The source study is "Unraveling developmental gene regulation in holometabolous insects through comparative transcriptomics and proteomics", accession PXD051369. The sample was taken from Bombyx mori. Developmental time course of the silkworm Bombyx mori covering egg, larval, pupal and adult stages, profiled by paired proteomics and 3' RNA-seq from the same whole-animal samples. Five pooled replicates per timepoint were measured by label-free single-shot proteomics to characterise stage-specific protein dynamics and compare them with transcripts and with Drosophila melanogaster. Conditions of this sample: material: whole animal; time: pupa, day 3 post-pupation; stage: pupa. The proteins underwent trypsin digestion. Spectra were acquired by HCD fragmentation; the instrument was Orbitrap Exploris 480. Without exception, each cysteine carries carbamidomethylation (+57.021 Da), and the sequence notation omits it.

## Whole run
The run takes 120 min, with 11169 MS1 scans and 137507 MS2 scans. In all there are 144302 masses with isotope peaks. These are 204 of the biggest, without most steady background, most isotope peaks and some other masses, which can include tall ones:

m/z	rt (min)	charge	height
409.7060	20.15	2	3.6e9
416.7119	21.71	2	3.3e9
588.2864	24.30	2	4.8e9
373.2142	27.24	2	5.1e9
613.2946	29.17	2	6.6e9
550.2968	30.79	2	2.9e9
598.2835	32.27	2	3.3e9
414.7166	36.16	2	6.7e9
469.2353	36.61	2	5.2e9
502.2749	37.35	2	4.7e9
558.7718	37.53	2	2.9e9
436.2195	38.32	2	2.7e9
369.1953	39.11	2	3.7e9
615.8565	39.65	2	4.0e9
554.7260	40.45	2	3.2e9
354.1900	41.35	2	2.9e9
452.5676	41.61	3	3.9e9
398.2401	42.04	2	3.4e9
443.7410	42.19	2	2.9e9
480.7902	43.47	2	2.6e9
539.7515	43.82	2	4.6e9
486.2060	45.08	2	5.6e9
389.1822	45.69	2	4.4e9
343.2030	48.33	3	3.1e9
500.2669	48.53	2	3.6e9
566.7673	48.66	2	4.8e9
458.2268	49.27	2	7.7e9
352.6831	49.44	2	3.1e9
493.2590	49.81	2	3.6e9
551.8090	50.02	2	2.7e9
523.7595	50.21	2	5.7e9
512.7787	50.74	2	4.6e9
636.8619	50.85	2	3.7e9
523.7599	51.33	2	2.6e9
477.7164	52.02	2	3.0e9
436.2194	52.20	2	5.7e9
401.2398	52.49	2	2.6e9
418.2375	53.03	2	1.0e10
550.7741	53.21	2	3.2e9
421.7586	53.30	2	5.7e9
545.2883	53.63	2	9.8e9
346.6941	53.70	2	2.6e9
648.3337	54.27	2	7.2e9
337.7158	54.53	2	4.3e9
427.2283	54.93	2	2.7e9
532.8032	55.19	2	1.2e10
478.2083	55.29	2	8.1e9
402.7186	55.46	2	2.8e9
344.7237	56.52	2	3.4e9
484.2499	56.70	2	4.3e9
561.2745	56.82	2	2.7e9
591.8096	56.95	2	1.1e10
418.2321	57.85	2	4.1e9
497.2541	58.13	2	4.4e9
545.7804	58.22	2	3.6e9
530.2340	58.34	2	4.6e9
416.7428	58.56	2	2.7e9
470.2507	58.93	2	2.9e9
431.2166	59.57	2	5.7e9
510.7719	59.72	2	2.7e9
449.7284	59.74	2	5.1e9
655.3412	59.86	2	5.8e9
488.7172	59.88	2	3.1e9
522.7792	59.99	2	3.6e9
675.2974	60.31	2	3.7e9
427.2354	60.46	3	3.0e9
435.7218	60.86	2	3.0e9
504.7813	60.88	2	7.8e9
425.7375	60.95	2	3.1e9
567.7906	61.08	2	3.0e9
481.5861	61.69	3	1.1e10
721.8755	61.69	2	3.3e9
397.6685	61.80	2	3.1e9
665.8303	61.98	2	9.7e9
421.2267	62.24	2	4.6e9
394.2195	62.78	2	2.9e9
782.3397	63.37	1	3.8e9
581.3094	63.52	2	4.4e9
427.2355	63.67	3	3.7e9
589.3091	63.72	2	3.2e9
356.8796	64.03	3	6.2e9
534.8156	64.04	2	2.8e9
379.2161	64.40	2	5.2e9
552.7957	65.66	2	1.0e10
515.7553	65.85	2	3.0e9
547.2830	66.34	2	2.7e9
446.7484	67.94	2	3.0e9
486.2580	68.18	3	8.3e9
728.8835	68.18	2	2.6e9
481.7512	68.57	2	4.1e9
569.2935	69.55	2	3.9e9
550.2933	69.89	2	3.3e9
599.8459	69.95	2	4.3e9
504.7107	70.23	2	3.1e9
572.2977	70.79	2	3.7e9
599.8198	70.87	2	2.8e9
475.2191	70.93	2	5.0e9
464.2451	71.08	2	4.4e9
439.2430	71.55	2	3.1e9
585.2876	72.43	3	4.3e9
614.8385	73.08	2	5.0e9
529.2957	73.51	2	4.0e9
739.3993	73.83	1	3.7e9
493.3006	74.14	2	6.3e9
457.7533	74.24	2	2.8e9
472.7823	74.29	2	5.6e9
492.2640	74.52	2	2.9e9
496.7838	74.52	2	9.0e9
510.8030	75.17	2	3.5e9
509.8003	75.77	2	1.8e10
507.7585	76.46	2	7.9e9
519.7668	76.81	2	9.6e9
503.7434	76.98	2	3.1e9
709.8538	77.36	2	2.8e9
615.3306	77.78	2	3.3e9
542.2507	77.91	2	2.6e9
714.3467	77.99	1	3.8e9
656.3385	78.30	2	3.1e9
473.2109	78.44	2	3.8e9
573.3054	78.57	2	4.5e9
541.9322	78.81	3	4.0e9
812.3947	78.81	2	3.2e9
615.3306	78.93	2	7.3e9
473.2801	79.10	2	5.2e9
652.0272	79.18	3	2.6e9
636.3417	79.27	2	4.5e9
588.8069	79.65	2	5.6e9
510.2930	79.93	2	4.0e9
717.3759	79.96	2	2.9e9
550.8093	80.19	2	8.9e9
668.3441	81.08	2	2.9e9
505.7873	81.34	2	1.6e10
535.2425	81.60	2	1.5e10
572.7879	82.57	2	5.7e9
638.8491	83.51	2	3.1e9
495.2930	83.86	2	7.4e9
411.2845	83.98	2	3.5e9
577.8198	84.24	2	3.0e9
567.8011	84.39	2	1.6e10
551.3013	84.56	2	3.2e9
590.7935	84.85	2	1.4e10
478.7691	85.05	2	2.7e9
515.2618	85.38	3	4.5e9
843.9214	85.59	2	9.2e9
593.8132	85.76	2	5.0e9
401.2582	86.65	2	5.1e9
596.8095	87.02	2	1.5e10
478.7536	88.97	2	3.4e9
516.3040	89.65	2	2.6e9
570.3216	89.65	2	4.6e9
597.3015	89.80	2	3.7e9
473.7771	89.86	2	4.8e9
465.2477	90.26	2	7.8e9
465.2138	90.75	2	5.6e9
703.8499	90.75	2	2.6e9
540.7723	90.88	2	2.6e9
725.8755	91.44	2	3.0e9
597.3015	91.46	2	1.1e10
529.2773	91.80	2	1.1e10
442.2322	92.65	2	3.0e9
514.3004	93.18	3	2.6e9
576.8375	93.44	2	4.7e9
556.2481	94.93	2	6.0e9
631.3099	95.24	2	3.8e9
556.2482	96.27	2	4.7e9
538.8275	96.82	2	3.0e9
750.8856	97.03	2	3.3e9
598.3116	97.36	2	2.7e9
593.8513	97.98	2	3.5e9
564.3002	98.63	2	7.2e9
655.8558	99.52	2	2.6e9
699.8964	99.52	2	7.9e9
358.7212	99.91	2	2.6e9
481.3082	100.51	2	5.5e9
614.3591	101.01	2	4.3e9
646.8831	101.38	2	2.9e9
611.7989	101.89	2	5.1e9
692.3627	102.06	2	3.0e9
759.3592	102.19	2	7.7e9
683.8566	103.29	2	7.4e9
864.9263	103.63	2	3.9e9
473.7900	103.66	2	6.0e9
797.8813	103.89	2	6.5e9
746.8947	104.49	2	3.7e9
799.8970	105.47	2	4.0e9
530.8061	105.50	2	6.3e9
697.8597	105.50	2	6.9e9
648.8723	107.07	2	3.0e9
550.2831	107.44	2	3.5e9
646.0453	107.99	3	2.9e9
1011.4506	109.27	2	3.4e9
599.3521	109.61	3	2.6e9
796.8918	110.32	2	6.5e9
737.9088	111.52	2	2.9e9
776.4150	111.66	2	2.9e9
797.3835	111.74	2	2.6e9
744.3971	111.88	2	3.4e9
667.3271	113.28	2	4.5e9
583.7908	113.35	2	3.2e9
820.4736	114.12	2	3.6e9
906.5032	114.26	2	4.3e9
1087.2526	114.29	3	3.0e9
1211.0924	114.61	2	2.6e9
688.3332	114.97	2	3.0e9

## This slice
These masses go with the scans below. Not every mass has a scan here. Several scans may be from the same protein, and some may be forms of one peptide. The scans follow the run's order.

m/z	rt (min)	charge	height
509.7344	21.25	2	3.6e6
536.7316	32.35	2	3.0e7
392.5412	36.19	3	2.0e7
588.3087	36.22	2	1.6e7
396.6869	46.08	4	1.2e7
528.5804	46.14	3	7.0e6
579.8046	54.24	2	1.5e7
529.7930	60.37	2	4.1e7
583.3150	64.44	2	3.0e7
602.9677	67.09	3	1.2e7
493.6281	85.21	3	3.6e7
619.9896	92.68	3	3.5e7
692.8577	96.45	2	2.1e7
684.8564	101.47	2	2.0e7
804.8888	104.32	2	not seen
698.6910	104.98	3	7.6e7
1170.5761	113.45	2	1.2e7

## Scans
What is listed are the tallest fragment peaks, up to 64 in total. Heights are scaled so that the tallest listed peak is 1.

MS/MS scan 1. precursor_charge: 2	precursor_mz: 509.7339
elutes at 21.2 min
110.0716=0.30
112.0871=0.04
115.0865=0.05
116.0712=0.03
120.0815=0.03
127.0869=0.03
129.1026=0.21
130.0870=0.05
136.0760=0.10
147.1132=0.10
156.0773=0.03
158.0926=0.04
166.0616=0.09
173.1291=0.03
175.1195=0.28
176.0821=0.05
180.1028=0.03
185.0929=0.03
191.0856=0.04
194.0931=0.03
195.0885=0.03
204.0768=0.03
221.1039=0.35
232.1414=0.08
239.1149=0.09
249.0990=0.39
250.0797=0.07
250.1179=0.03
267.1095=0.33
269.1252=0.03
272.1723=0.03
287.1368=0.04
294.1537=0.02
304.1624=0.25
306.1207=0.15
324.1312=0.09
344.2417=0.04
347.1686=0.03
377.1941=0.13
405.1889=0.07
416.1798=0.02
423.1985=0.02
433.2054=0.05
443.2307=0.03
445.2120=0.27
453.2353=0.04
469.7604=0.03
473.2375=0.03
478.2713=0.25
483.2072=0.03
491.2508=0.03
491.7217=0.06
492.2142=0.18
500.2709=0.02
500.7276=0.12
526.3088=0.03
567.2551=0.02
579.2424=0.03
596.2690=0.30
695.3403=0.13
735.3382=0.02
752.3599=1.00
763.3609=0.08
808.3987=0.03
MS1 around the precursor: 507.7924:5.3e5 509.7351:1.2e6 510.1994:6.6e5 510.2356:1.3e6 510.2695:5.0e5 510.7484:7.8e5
Best candidate: EHGVYEER (99%)
Protein: Phosphotransferase (A0A8R2DNB2)
Interpreted peaks:
y1	175.1195
y2	304.1624
y3	433.2054
y4	596.2690
y5	695.3403
y6	752.3599
y7^2	445.2120
b2	267.1095
b3	324.1312
b4	423.1985
y1-NH3	158.0926
y2-NH3	287.1368
y3-NH3	416.1798
y4-NH3	579.2424
y6-NH3	735.3382
b2-H2O	249.0990
b3-H2O	306.1207
b4-H2O	405.1889
a2	239.1149
parent-H2O^2	500.7276
internal-HG	195.0885
immonium H	110.0716
immonium R-NH3	112.0871
immonium Y	136.0760

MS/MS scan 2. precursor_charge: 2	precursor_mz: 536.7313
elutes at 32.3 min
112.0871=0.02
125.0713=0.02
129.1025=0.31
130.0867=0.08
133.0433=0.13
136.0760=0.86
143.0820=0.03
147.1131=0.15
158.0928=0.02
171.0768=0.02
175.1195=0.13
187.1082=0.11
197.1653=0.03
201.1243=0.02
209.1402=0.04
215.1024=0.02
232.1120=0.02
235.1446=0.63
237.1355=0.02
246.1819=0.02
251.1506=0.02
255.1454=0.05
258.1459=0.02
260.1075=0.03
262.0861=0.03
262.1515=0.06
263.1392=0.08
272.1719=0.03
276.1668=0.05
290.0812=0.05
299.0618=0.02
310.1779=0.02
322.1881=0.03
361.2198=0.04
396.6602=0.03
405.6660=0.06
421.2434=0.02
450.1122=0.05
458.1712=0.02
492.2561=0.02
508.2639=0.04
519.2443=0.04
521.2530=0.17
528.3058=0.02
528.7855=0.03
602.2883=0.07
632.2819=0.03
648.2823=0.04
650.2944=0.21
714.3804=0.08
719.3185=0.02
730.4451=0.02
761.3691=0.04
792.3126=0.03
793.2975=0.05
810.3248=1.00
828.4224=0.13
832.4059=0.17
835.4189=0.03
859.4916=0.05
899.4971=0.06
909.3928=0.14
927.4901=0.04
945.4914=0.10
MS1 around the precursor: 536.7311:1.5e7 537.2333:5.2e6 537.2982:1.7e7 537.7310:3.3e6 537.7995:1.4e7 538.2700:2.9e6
Best candidate: YVCECVSR (99%)
Protein: Phosphotransferase (A0A8R2DNB2)
Interpreted peaks:
y1	175.1195
y2	262.1515
y3	361.2198
y4	521.2530
y5	650.2944
y6	810.3248
y6^2	405.6660
y7	909.3928
b2	263.1392
y1-NH3	158.0928
y5-H2O	632.2819
y6-H2O	792.3126
y6-H2O^2	396.6602
b6-H2O	793.2975
a2	235.1446
internal-VS	187.1082
internal-VC-CO	232.1120
internal-VC	260.1075
internal-CE-CO	262.0861
internal-CE	290.0812
internal-CEC	450.1122
immonium R-NH3	112.0871
immonium C(cam)	133.0433
immonium Y	136.0760

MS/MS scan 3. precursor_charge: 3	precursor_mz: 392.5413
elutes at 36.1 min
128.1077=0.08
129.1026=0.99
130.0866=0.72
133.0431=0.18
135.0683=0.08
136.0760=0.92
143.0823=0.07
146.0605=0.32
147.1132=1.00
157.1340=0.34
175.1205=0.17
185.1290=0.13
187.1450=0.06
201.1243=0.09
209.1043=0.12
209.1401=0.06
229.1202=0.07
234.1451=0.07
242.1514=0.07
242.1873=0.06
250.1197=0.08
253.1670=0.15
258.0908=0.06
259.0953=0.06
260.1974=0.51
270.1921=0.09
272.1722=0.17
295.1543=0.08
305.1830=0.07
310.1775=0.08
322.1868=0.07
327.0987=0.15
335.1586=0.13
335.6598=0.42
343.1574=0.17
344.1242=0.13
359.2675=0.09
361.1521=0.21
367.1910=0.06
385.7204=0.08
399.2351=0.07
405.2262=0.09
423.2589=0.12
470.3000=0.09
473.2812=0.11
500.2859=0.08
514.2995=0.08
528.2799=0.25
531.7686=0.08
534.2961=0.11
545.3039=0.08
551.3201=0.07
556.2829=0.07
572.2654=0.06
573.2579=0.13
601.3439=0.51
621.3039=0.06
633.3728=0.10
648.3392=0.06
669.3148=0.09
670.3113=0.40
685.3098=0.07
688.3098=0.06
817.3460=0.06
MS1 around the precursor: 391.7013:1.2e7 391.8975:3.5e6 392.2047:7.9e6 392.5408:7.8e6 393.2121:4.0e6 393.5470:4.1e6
Best candidate: IREECEVLK (99%)
Protein: Phosphotransferase (A0A8R2DNB2)
Interpreted peaks:
y1	147.1132
y2	260.1974
y3	359.2675
y5	648.3392
y8^2	531.7686
b2	270.1921
b3	399.2351
b4	528.2799
b5	688.3098
b6	817.3460
y1-H2O	129.1026
y1-NH3	130.0866
y2-H2O	242.1873
y4-H2O	470.3000
b2-NH3	253.1670
a4	500.2859
immonium C(cam)	133.0431

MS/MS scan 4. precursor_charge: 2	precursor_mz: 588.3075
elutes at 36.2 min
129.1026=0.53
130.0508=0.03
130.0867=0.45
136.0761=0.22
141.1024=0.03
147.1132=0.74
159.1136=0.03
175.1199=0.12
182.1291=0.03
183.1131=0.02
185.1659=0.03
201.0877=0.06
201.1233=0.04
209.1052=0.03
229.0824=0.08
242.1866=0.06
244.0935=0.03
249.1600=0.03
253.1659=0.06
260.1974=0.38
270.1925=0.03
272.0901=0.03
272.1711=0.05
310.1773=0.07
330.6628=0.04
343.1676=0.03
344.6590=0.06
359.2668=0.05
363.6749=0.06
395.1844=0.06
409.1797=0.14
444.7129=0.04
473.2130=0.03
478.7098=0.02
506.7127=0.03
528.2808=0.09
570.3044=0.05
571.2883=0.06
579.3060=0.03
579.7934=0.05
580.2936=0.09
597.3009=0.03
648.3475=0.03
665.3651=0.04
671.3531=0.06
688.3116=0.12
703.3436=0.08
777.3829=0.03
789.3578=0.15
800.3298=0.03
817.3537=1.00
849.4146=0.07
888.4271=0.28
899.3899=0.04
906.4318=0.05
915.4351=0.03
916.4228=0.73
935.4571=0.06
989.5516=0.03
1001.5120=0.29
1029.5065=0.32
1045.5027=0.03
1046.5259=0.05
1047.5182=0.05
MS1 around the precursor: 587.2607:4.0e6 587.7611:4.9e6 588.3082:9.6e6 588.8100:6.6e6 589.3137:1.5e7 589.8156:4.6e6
The same neutral mass as scan 3, in a different charge state and at about the same time. Shared peaks include that scan's b2, b4, b5, b6, y1, y2, y3 and y5.
Best candidate: IREECEVLK (99%)
Protein: Phosphotransferase (A0A8R2DNB2)
Interpreted peaks:
y1	147.1132
y2	260.1974
y3	359.2668
y5	648.3475
y6	777.3829
y7	906.4318
b2	270.1925
b4	528.2808
b5	688.3116
b5^2	344.6590
b6	817.3537
b6^2	409.1797
b7	916.4228
b8	1029.5065
y1-H2O	129.1026
y1-NH3	130.0867
y2-H2O	242.1866
y7-H2O^2	444.7129
y8-NH3	1045.5027
b2-NH3	253.1659
b6-NH3	800.3298
b7-NH3	899.3899
a6	789.3578
a7	888.4271
a8	1001.5120
parent-H2O^2	579.3060
parent-NH3^2	579.7934

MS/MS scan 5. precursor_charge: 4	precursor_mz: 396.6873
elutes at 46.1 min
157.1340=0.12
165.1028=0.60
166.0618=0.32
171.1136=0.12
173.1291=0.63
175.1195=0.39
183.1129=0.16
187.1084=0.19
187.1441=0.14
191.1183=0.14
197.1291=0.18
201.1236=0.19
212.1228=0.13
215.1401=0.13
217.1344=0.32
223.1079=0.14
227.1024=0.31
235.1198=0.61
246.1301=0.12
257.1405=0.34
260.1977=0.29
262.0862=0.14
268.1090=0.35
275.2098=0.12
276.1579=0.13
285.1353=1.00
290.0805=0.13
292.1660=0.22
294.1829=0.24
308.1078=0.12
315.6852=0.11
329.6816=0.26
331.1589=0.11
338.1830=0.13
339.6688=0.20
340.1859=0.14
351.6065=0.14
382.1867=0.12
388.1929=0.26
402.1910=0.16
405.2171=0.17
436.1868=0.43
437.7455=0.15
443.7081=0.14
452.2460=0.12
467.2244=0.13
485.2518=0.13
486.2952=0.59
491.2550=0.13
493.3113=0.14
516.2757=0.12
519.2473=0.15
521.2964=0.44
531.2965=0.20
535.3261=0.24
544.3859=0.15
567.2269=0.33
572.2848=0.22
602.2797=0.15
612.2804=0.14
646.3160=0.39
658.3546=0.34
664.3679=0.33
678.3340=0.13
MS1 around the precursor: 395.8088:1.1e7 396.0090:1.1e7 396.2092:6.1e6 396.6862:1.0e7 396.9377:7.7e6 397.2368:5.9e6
Best candidate: FHPHFHTLMCEK (99%)
Protein: Phosphotransferase (A0A8R2DNB2)
Interpreted peaks:
y2	276.1579
y3	436.1868
y4	567.2269
b2	285.1353
b3	382.1867
b4	519.2473
b6^2	402.1910
b7-H2O^2	443.7081
a2	257.1405
a4	491.2550

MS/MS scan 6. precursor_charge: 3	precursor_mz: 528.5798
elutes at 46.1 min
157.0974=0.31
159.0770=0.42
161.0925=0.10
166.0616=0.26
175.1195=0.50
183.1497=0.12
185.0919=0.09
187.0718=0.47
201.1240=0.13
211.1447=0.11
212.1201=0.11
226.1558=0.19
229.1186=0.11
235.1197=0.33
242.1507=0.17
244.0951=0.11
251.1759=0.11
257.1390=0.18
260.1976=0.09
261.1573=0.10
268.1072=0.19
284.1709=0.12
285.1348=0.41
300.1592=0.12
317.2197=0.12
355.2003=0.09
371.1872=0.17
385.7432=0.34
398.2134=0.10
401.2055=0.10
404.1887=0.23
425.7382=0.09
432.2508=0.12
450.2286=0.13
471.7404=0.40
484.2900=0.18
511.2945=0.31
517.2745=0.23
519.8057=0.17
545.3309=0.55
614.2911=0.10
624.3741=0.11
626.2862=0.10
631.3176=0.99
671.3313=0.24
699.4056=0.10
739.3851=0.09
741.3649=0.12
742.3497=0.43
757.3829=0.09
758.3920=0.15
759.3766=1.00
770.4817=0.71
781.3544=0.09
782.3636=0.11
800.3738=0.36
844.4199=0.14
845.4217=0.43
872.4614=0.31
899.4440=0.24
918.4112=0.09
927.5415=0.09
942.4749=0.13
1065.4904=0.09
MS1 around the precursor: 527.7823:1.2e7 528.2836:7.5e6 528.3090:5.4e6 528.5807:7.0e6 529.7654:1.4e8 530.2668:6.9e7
Best candidate: FHPHFHTLMCEK (90%)
Protein: Phosphotransferase (A0A8R2DNB2)
Interpreted peaks:
y6	781.3544
y7	918.4112
y8	1065.4904
b2	285.1348
a2	257.1390

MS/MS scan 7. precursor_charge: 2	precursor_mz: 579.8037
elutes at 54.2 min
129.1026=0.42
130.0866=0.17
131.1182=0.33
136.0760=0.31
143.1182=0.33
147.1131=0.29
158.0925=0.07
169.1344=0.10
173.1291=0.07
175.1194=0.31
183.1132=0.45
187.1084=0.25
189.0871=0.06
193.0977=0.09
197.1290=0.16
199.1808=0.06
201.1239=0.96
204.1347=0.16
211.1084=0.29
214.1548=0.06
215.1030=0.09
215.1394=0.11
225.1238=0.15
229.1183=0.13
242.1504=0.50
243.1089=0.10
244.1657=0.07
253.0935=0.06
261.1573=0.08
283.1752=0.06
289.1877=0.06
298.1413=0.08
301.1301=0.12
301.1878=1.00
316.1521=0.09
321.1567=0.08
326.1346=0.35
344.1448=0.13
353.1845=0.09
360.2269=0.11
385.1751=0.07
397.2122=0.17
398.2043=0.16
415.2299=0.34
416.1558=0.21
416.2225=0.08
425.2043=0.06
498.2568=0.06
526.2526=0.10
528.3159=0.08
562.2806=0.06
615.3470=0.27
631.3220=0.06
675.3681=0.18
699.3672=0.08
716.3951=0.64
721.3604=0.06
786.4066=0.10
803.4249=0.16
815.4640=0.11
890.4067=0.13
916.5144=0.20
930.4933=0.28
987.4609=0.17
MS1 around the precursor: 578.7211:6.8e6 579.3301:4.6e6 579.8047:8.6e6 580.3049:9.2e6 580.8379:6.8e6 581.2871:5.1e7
Best candidate: EVDVTSINPGK (99%)
Protein: Phosphotransferase (A0A8R2DNB2)
Interpreted peaks:
y1	147.1131
y2	204.1347
y3	301.1878
y4	415.2299
y5	528.3159
y6	615.3470
y7	716.3951
y8	815.4640
y9	930.4933
b2	229.1183
b3	344.1448
y1-H2O	129.1026
y1-NH3	130.0866
y2-NH3	187.1084
y3-H2O	283.1752
y4-NH3	398.2043
y7-NH3	699.3672
b2-H2O	211.1084
b3-H2O	326.1346
b4-H2O	425.2043
b5-H2O	526.2526
a2	201.1239
a3	316.1521
internal-TS	189.0871
internal-VD	215.1030

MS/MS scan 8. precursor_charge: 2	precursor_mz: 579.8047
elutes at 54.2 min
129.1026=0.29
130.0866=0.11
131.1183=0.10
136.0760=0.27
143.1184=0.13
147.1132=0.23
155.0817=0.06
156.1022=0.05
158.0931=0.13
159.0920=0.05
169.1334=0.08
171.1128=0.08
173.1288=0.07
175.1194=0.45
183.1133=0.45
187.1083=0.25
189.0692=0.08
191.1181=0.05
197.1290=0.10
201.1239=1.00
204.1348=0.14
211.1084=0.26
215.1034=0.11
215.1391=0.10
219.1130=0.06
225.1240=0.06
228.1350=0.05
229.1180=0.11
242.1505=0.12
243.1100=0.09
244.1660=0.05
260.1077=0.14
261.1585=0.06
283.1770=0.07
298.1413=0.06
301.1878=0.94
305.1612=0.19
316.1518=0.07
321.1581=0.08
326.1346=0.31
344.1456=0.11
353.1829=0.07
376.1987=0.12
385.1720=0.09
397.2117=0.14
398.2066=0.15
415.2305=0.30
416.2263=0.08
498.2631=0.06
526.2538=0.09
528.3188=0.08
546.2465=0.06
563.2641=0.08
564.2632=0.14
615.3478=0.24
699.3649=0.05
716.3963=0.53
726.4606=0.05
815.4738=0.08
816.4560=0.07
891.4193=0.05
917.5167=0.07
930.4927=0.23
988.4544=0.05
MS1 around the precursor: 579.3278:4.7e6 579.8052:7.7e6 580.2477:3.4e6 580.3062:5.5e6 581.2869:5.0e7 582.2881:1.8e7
The same precursor as scan 7 and at about the same time. The peaks in common include that scan's y1, y2, y3, y4, y5, y6, y7 and y9.
Best candidate: EVDVTSINPGK (99%)
Protein: Phosphotransferase (A0A8R2DNB2)
Interpreted peaks:
y1	147.1132
y2	204.1348
y3	301.1878
y4	415.2305
y5	528.3188
y6	615.3478
y7	716.3963
y9	930.4927
b2	229.1180
b3	344.1456
y1-H2O	129.1026
y1-NH3	130.0866
y2-NH3	187.1083
y3-H2O	283.1770
y4-NH3	398.2066
y7-NH3	699.3649
b2-H2O	211.1084
b3-H2O	326.1346
b5-H2O	526.2538
a2	201.1239
a3	316.1518
internal-PG	155.0817
internal-VD	215.1034
internal-IN	228.1350

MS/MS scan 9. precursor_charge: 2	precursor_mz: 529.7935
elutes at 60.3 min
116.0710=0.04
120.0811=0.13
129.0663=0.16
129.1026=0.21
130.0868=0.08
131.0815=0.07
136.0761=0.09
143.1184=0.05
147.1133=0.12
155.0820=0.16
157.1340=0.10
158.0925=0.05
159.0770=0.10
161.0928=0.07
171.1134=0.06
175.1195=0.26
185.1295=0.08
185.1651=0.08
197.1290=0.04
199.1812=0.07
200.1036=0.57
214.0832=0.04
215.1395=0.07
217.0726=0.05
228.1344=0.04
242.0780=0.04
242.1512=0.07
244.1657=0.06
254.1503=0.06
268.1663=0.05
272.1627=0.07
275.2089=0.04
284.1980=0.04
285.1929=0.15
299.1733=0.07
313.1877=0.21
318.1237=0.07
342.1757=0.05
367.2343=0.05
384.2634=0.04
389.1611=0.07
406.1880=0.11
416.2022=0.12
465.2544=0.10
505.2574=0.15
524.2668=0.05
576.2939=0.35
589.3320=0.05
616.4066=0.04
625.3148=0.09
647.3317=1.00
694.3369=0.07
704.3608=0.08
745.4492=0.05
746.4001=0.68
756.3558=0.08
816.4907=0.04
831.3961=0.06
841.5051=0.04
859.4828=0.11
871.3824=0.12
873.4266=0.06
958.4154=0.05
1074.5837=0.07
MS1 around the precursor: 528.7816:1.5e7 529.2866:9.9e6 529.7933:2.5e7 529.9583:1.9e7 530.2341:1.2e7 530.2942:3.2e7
Best candidate: GAALVAAVACR (99%)
Protein: Phosphotransferase (A0A8R2DNB2)
Interpreted peaks:
y1	175.1195
y3	406.1880
y4	505.2574
y5	576.2939
y6	647.3317
y7	746.4001
y8	859.4828
b2	129.0663
b3	200.1036
b4	313.1877
y1-NH3	158.0925
y2-NH3	318.1237
y3-NH3	389.1611
a4	285.1929
internal-VA-CO	143.1184
internal-AL-CO	157.1340
internal-VA	171.1134
internal-AL	185.1295
internal-VAA	242.1512
internal-ALV	284.1980
Further peaks fit a co-eluting peptide: TGLLEGGGSAEVELKK (3+, m/z 529.96): y1 147.1133, b2 159.0770, b3 272.1627, y2 275.2089, y5 616.4066, y6 745.4492, y7 816.4907, y11 1074.5837

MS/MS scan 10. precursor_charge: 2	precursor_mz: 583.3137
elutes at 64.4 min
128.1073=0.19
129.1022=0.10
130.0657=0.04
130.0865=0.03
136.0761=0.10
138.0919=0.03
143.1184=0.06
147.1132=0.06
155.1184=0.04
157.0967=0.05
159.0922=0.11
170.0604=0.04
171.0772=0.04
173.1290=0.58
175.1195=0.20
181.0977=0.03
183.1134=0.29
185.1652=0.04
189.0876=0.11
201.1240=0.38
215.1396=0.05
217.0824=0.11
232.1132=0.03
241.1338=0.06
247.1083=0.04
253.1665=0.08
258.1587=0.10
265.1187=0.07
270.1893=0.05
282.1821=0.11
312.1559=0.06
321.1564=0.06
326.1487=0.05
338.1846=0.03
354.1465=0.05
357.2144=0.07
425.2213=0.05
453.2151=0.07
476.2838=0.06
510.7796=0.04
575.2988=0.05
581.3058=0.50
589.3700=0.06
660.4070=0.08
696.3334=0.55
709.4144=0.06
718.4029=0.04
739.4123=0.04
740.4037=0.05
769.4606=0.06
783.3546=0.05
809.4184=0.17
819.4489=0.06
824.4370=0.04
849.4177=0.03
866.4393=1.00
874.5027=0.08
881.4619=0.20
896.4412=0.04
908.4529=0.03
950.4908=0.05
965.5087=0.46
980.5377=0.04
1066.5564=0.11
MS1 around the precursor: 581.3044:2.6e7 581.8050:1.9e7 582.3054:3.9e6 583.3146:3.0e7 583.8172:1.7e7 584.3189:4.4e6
Best candidate: VTVGIDGSVYR (99%)
Protein: Phosphotransferase (A0A8R2DNB2)
Interpreted peaks:
y1	175.1195
y2	338.1846
y5	581.3058
y6	696.3334
y7	809.4184
y8	866.4393
y9	965.5087
y10	1066.5564
b2	201.1240
b4	357.2144
y2-NH3	321.1564
y8-NH3	849.4177
b2-H2O	183.1134
b3-H2O	282.1821
a2	173.1290
internal-VG-CO	129.1022
internal-VG	157.0967
immonium Y	136.0761

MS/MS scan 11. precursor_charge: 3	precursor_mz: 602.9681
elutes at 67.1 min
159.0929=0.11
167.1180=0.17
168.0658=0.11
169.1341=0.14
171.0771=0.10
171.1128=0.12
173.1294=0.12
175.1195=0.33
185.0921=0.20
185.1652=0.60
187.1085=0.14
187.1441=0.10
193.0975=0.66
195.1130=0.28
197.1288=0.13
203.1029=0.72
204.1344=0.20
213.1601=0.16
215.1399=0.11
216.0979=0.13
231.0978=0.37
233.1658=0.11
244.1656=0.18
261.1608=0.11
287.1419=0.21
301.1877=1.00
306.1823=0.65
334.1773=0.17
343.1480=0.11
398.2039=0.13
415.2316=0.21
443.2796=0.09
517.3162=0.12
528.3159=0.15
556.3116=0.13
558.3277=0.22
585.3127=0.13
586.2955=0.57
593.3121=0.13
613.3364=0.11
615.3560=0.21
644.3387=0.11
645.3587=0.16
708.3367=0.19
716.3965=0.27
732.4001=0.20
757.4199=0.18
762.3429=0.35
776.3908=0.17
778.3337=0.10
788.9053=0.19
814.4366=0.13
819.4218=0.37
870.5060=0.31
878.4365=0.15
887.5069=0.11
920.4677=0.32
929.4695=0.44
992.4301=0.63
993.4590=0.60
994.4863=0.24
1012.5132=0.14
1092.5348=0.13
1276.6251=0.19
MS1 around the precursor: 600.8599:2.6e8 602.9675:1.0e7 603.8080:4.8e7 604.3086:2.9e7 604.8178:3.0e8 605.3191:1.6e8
Relative to scan 8, this peptide measures about 648.29 Da heavier. Recurring here: scan 8's y2, y3, y4, y5 and y7. Moved by the same mass: that scan's b3 to 992.4301 (b8 here).
Best candidate: TEFDREVDVTSINPGK (99%)
Protein: Phosphotransferase (A0A8R2DNB2)
Interpreted peaks:
y2	204.1344
y3	301.1877
y4	415.2316
y5	528.3159
y7	716.3965
y14^2	788.9053
b2	231.0978
b6	778.3337
b8	992.4301
y2-NH3	187.1085
y4-NH3	398.2039
a2	203.1029

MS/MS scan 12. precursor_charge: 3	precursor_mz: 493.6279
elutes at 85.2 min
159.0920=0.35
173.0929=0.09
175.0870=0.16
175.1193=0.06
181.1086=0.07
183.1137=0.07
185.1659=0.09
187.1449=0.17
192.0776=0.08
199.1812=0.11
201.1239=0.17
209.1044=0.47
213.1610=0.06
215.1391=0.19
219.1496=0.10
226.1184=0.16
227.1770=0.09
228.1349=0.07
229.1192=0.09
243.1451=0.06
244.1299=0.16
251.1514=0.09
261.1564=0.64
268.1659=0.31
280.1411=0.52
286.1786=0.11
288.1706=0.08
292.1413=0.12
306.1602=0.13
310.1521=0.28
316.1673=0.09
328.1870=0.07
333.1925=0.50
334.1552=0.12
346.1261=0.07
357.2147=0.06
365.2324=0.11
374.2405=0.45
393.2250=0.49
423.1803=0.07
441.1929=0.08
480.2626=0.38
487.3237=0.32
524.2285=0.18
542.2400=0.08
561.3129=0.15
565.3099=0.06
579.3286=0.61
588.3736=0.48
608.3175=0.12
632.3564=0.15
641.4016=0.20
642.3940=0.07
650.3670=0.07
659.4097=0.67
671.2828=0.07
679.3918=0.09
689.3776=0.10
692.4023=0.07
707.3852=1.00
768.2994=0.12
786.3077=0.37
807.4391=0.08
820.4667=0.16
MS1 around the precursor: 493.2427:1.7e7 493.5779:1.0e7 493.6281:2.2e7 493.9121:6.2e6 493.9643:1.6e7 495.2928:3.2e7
Best candidate: AAHLVSAGIATLLNK (98%)
Protein: Phosphotransferase (A0A8R2DNB2)
Interpreted peaks:
y2	261.1564
y3	374.2405
y4	487.3237
y5	588.3736
y6	659.4097
b3	280.1411
b4	393.2250
b6	579.3286
b7	650.3670
b8	707.3852
b9	820.4667
y2-H2O	243.1451
y2-NH3	244.1299
y3-NH3	357.2147
y5-NH3^2	286.1786
y6-H2O	641.4016
b6-H2O	561.3129
b7-H2O	632.3564
b8-H2O	689.3776
a4	365.2324
a8	679.3918
internal-AT	173.0929
internal-LV-CO	185.1659
internal-TL-CO	187.1449
internal-LL-CO	199.1812
internal-LV	213.1610
internal-TL	215.1391
internal-LL	227.1770
internal-LN	228.1349
internal-HL	251.1514
Further peaks fit a co-eluting peptide: AHTMTEDIVFWK (3+, m/z 493.24): b2 209.1044, b3 310.1521, y2 333.1925, b4 441.1929, y3 480.2626, b5 542.2400, b6 671.2828, b7 786.3077, y6 807.4391

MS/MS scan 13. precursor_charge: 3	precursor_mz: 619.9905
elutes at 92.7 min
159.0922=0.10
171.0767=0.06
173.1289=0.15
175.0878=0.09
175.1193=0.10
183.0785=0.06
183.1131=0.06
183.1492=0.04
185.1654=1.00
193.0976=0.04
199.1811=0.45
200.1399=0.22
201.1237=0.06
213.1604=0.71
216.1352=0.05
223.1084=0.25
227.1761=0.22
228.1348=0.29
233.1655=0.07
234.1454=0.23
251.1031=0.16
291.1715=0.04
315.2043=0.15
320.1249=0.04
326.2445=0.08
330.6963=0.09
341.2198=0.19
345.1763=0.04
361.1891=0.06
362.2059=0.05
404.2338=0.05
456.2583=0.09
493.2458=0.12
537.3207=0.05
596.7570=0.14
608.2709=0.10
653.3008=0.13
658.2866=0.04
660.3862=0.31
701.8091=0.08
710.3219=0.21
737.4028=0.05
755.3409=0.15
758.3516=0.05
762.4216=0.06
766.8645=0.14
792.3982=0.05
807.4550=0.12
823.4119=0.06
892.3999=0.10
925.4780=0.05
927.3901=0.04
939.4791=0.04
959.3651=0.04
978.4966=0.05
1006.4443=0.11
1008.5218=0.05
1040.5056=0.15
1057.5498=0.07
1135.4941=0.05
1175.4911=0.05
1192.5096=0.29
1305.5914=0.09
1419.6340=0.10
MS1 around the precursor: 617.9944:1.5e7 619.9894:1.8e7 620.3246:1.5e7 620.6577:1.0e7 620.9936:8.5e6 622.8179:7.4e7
Best candidate: VLIINLGENHFDMQSK (99%)
Protein: Phosphotransferase (A0A8R2DNB2)
Interpreted peaks:
y2	234.1454
y3	362.2059
y4	493.2458
y5	608.2709
y6	755.3409
y7	892.3999
y8	1006.4443
y9	1135.4941
y10	1192.5096
y10^2	596.7570
y11	1305.5914
y11^2	653.3008
y12	1419.6340
y12^2	710.3219
y13^2	766.8645
y14^2	823.4119
b2	213.1604
b3	326.2445
y2-H2O	216.1352
y3-NH3	345.1763
y10-NH3	1175.4911
y12-NH3^2	701.8091
y13-NH3^2	758.3516
a2	185.1654
internal-LI-CO	199.1811
internal-IN-CO	200.1399
internal-LI	227.1761
internal-IN	228.1348
internal-IIN	341.2198

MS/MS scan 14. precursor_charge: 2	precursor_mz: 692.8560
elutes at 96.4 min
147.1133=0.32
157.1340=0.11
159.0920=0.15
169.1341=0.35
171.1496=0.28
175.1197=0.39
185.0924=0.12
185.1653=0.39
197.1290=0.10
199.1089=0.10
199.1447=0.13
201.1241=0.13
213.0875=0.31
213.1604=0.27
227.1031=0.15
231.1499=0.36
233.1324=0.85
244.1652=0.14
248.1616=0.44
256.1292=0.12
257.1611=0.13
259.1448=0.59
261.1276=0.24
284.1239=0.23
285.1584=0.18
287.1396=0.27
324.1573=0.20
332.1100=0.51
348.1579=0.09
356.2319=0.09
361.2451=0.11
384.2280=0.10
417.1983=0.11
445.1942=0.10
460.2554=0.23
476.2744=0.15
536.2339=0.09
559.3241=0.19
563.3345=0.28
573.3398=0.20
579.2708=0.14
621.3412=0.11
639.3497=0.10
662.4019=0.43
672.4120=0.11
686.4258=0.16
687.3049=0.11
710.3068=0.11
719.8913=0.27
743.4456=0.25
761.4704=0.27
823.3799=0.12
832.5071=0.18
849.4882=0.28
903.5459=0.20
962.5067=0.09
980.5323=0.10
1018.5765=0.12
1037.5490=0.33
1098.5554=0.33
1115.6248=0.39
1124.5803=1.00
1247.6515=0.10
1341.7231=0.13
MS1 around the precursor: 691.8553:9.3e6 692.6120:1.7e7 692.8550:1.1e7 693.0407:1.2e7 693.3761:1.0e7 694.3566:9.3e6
Best candidate: M[+15.9949]ISGMYLGELVR (99%)
Protein: Phosphotransferase (A0A8R2DNB2)
Interpreted peaks:
y1	175.1197
y5	573.3398
y6	686.4258
y7	849.4882
y8	980.5323
y9	1037.5490
y10	1124.5803
b2	261.1276
b3	348.1579
y2-NH3	257.1611
y8-H2O	962.5067
b2-CH4SO	197.1290
a2	233.1324

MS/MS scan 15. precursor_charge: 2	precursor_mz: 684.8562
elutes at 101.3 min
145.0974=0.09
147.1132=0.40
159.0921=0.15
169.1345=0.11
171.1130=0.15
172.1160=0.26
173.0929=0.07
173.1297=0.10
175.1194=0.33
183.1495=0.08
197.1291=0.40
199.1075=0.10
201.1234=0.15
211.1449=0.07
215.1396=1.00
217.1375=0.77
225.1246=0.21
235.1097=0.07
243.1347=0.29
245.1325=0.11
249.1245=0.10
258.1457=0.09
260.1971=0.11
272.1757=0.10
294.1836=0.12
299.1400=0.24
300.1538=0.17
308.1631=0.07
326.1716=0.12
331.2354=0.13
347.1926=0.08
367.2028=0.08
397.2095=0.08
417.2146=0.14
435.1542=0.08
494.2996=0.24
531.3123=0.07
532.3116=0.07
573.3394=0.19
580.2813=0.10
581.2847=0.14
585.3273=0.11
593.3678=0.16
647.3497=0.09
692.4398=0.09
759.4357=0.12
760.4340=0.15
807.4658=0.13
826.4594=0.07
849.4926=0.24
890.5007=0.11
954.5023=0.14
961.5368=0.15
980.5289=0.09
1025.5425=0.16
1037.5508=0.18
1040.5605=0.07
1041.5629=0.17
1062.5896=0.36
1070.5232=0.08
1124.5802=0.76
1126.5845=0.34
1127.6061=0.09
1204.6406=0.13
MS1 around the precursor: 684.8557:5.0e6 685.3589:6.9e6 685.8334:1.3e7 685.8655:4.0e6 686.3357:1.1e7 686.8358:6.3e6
Compared with scan 14, this peptide measures about 16.00 Da lighter. Recurring here: that scan's y1, y5, y7, y8, y9 and y10. Shifted by that mass: scan 14's b2 to 245.1325.
Best candidate: MISGMYLGELVR (99%)
Protein: Phosphotransferase (A0A8R2DNB2)
Interpreted peaks:
y1	175.1194
y5	573.3394
y7	849.4926
y8	980.5289
y9	1037.5508
y10	1124.5802
b2	245.1325
a2	217.1375
internal-ISG	258.1457

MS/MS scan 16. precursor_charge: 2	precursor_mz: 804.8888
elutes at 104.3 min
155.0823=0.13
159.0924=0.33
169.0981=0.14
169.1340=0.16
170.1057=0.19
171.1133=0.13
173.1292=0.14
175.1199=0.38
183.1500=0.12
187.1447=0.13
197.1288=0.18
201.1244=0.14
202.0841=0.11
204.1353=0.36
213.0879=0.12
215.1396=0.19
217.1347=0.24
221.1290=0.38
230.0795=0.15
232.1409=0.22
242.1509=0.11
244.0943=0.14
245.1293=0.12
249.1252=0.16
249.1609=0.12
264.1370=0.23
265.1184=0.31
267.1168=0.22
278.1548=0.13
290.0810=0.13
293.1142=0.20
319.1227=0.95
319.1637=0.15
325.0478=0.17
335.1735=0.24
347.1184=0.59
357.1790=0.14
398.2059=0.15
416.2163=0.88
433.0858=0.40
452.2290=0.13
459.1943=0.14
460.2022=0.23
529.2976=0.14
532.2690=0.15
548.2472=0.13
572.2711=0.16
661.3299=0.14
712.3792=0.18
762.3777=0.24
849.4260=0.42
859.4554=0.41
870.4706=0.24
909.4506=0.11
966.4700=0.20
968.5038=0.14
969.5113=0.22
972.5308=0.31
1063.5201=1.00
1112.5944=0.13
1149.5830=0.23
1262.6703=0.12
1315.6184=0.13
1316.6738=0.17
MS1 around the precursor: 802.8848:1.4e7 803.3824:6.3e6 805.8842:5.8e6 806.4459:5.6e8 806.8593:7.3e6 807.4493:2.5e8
Best candidate: CWITYIQDLPN[+0.9840]GK (95%)
Protein: Phosphotransferase (A0A8R2DNB2)
Interpreted peaks:
y2	204.1353
y3	319.1637
y4	416.2163
y5	529.2976
y10	1149.5830
y11	1262.6703
b2	347.1184
b3	460.2022
y4-H2O	398.2059
a2	319.1227
internal-IQD	357.1790
immonium W	159.0924

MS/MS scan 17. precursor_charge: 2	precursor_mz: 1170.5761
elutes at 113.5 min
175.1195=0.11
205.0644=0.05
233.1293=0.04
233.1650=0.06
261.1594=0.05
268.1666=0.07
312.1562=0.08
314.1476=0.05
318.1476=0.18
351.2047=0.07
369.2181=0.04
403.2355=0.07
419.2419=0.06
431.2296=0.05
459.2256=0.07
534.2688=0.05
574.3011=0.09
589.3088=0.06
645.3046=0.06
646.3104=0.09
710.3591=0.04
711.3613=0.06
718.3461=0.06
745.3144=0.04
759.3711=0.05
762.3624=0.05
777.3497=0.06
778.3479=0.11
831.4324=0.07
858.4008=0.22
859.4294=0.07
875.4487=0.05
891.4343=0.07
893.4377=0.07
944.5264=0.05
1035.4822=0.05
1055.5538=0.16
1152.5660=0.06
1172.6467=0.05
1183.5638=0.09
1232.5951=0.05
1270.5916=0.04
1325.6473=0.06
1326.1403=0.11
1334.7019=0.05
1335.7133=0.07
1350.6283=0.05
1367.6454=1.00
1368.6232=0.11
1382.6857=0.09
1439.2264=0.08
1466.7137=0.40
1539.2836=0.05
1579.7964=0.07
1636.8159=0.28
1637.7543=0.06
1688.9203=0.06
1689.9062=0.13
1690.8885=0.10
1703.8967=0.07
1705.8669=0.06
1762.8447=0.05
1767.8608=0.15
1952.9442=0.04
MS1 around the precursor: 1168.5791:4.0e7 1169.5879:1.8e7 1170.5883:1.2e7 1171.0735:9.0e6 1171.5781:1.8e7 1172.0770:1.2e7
Best candidate: M[+15.9949]GLLFGGQGSDLLFEGGSFYTK (65%)
Protein: Phosphotransferase (A0A8R2DNB2), if the peptide is right
Interpreted peaks:
y7	759.3711
y9	1035.4822
y17	1762.8447
b2	205.0644
b3	318.1476
b4	431.2296
b9-H2O	859.4294
a4	403.2355

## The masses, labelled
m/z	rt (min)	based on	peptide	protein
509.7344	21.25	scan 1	EHGVYEER	Phosphotransferase (A0A8R2DNB2)
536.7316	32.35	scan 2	YVCECVSR	Phosphotransferase (A0A8R2DNB2)
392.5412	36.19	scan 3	IREECEVLK	Phosphotransferase (A0A8R2DNB2)
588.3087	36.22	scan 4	IREECEVLK	Phosphotransferase (A0A8R2DNB2)
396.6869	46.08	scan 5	FHPHFHTLMCEK	Phosphotransferase (A0A8R2DNB2)
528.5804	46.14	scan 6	FHPHFHTLMCEK	Phosphotransferase (A0A8R2DNB2)
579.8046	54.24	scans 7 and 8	EVDVTSINPGK	Phosphotransferase (A0A8R2DNB2)
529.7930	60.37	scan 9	GAALVAAVACR	Phosphotransferase (A0A8R2DNB2)
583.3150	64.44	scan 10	VTVGIDGSVYR	Phosphotransferase (A0A8R2DNB2)
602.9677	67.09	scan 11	TEFDREVDVTSINPGK	Phosphotransferase (A0A8R2DNB2)
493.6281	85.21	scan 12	AAHLVSAGIATLLNK	Phosphotransferase (A0A8R2DNB2)
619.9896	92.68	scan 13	VLIINLGENHFDMQSK	Phosphotransferase (A0A8R2DNB2)
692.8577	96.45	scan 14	M[+15.9949]ISGMYLGELVR	Phosphotransferase (A0A8R2DNB2)
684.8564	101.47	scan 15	MISGMYLGELVR	Phosphotransferase (A0A8R2DNB2)
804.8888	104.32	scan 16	CWITYIQDLPN[+0.9840]GK	Phosphotransferase (A0A8R2DNB2)
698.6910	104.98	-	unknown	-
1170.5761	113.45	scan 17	M[+15.9949]GLLFGGQGSDLLFEGGSFYTK (uncertain)	Phosphotransferase (A0A8R2DNB2), if the peptide is right

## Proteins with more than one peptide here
- Scans 1, 2, 3, 4, 5, 6, 7, 8, 9, 10, 11, 12, 13, 14, 15 and 16: 12 peptides of Phosphotransferase (A0A8R2DNB2). These scans cover residues 32-40, 73-85, 102-117, 147-154, 284-299, 305-316, 384-391, 393-407, 413-435 and 458-468 of its 474 residues. Scan 17 may belong here too.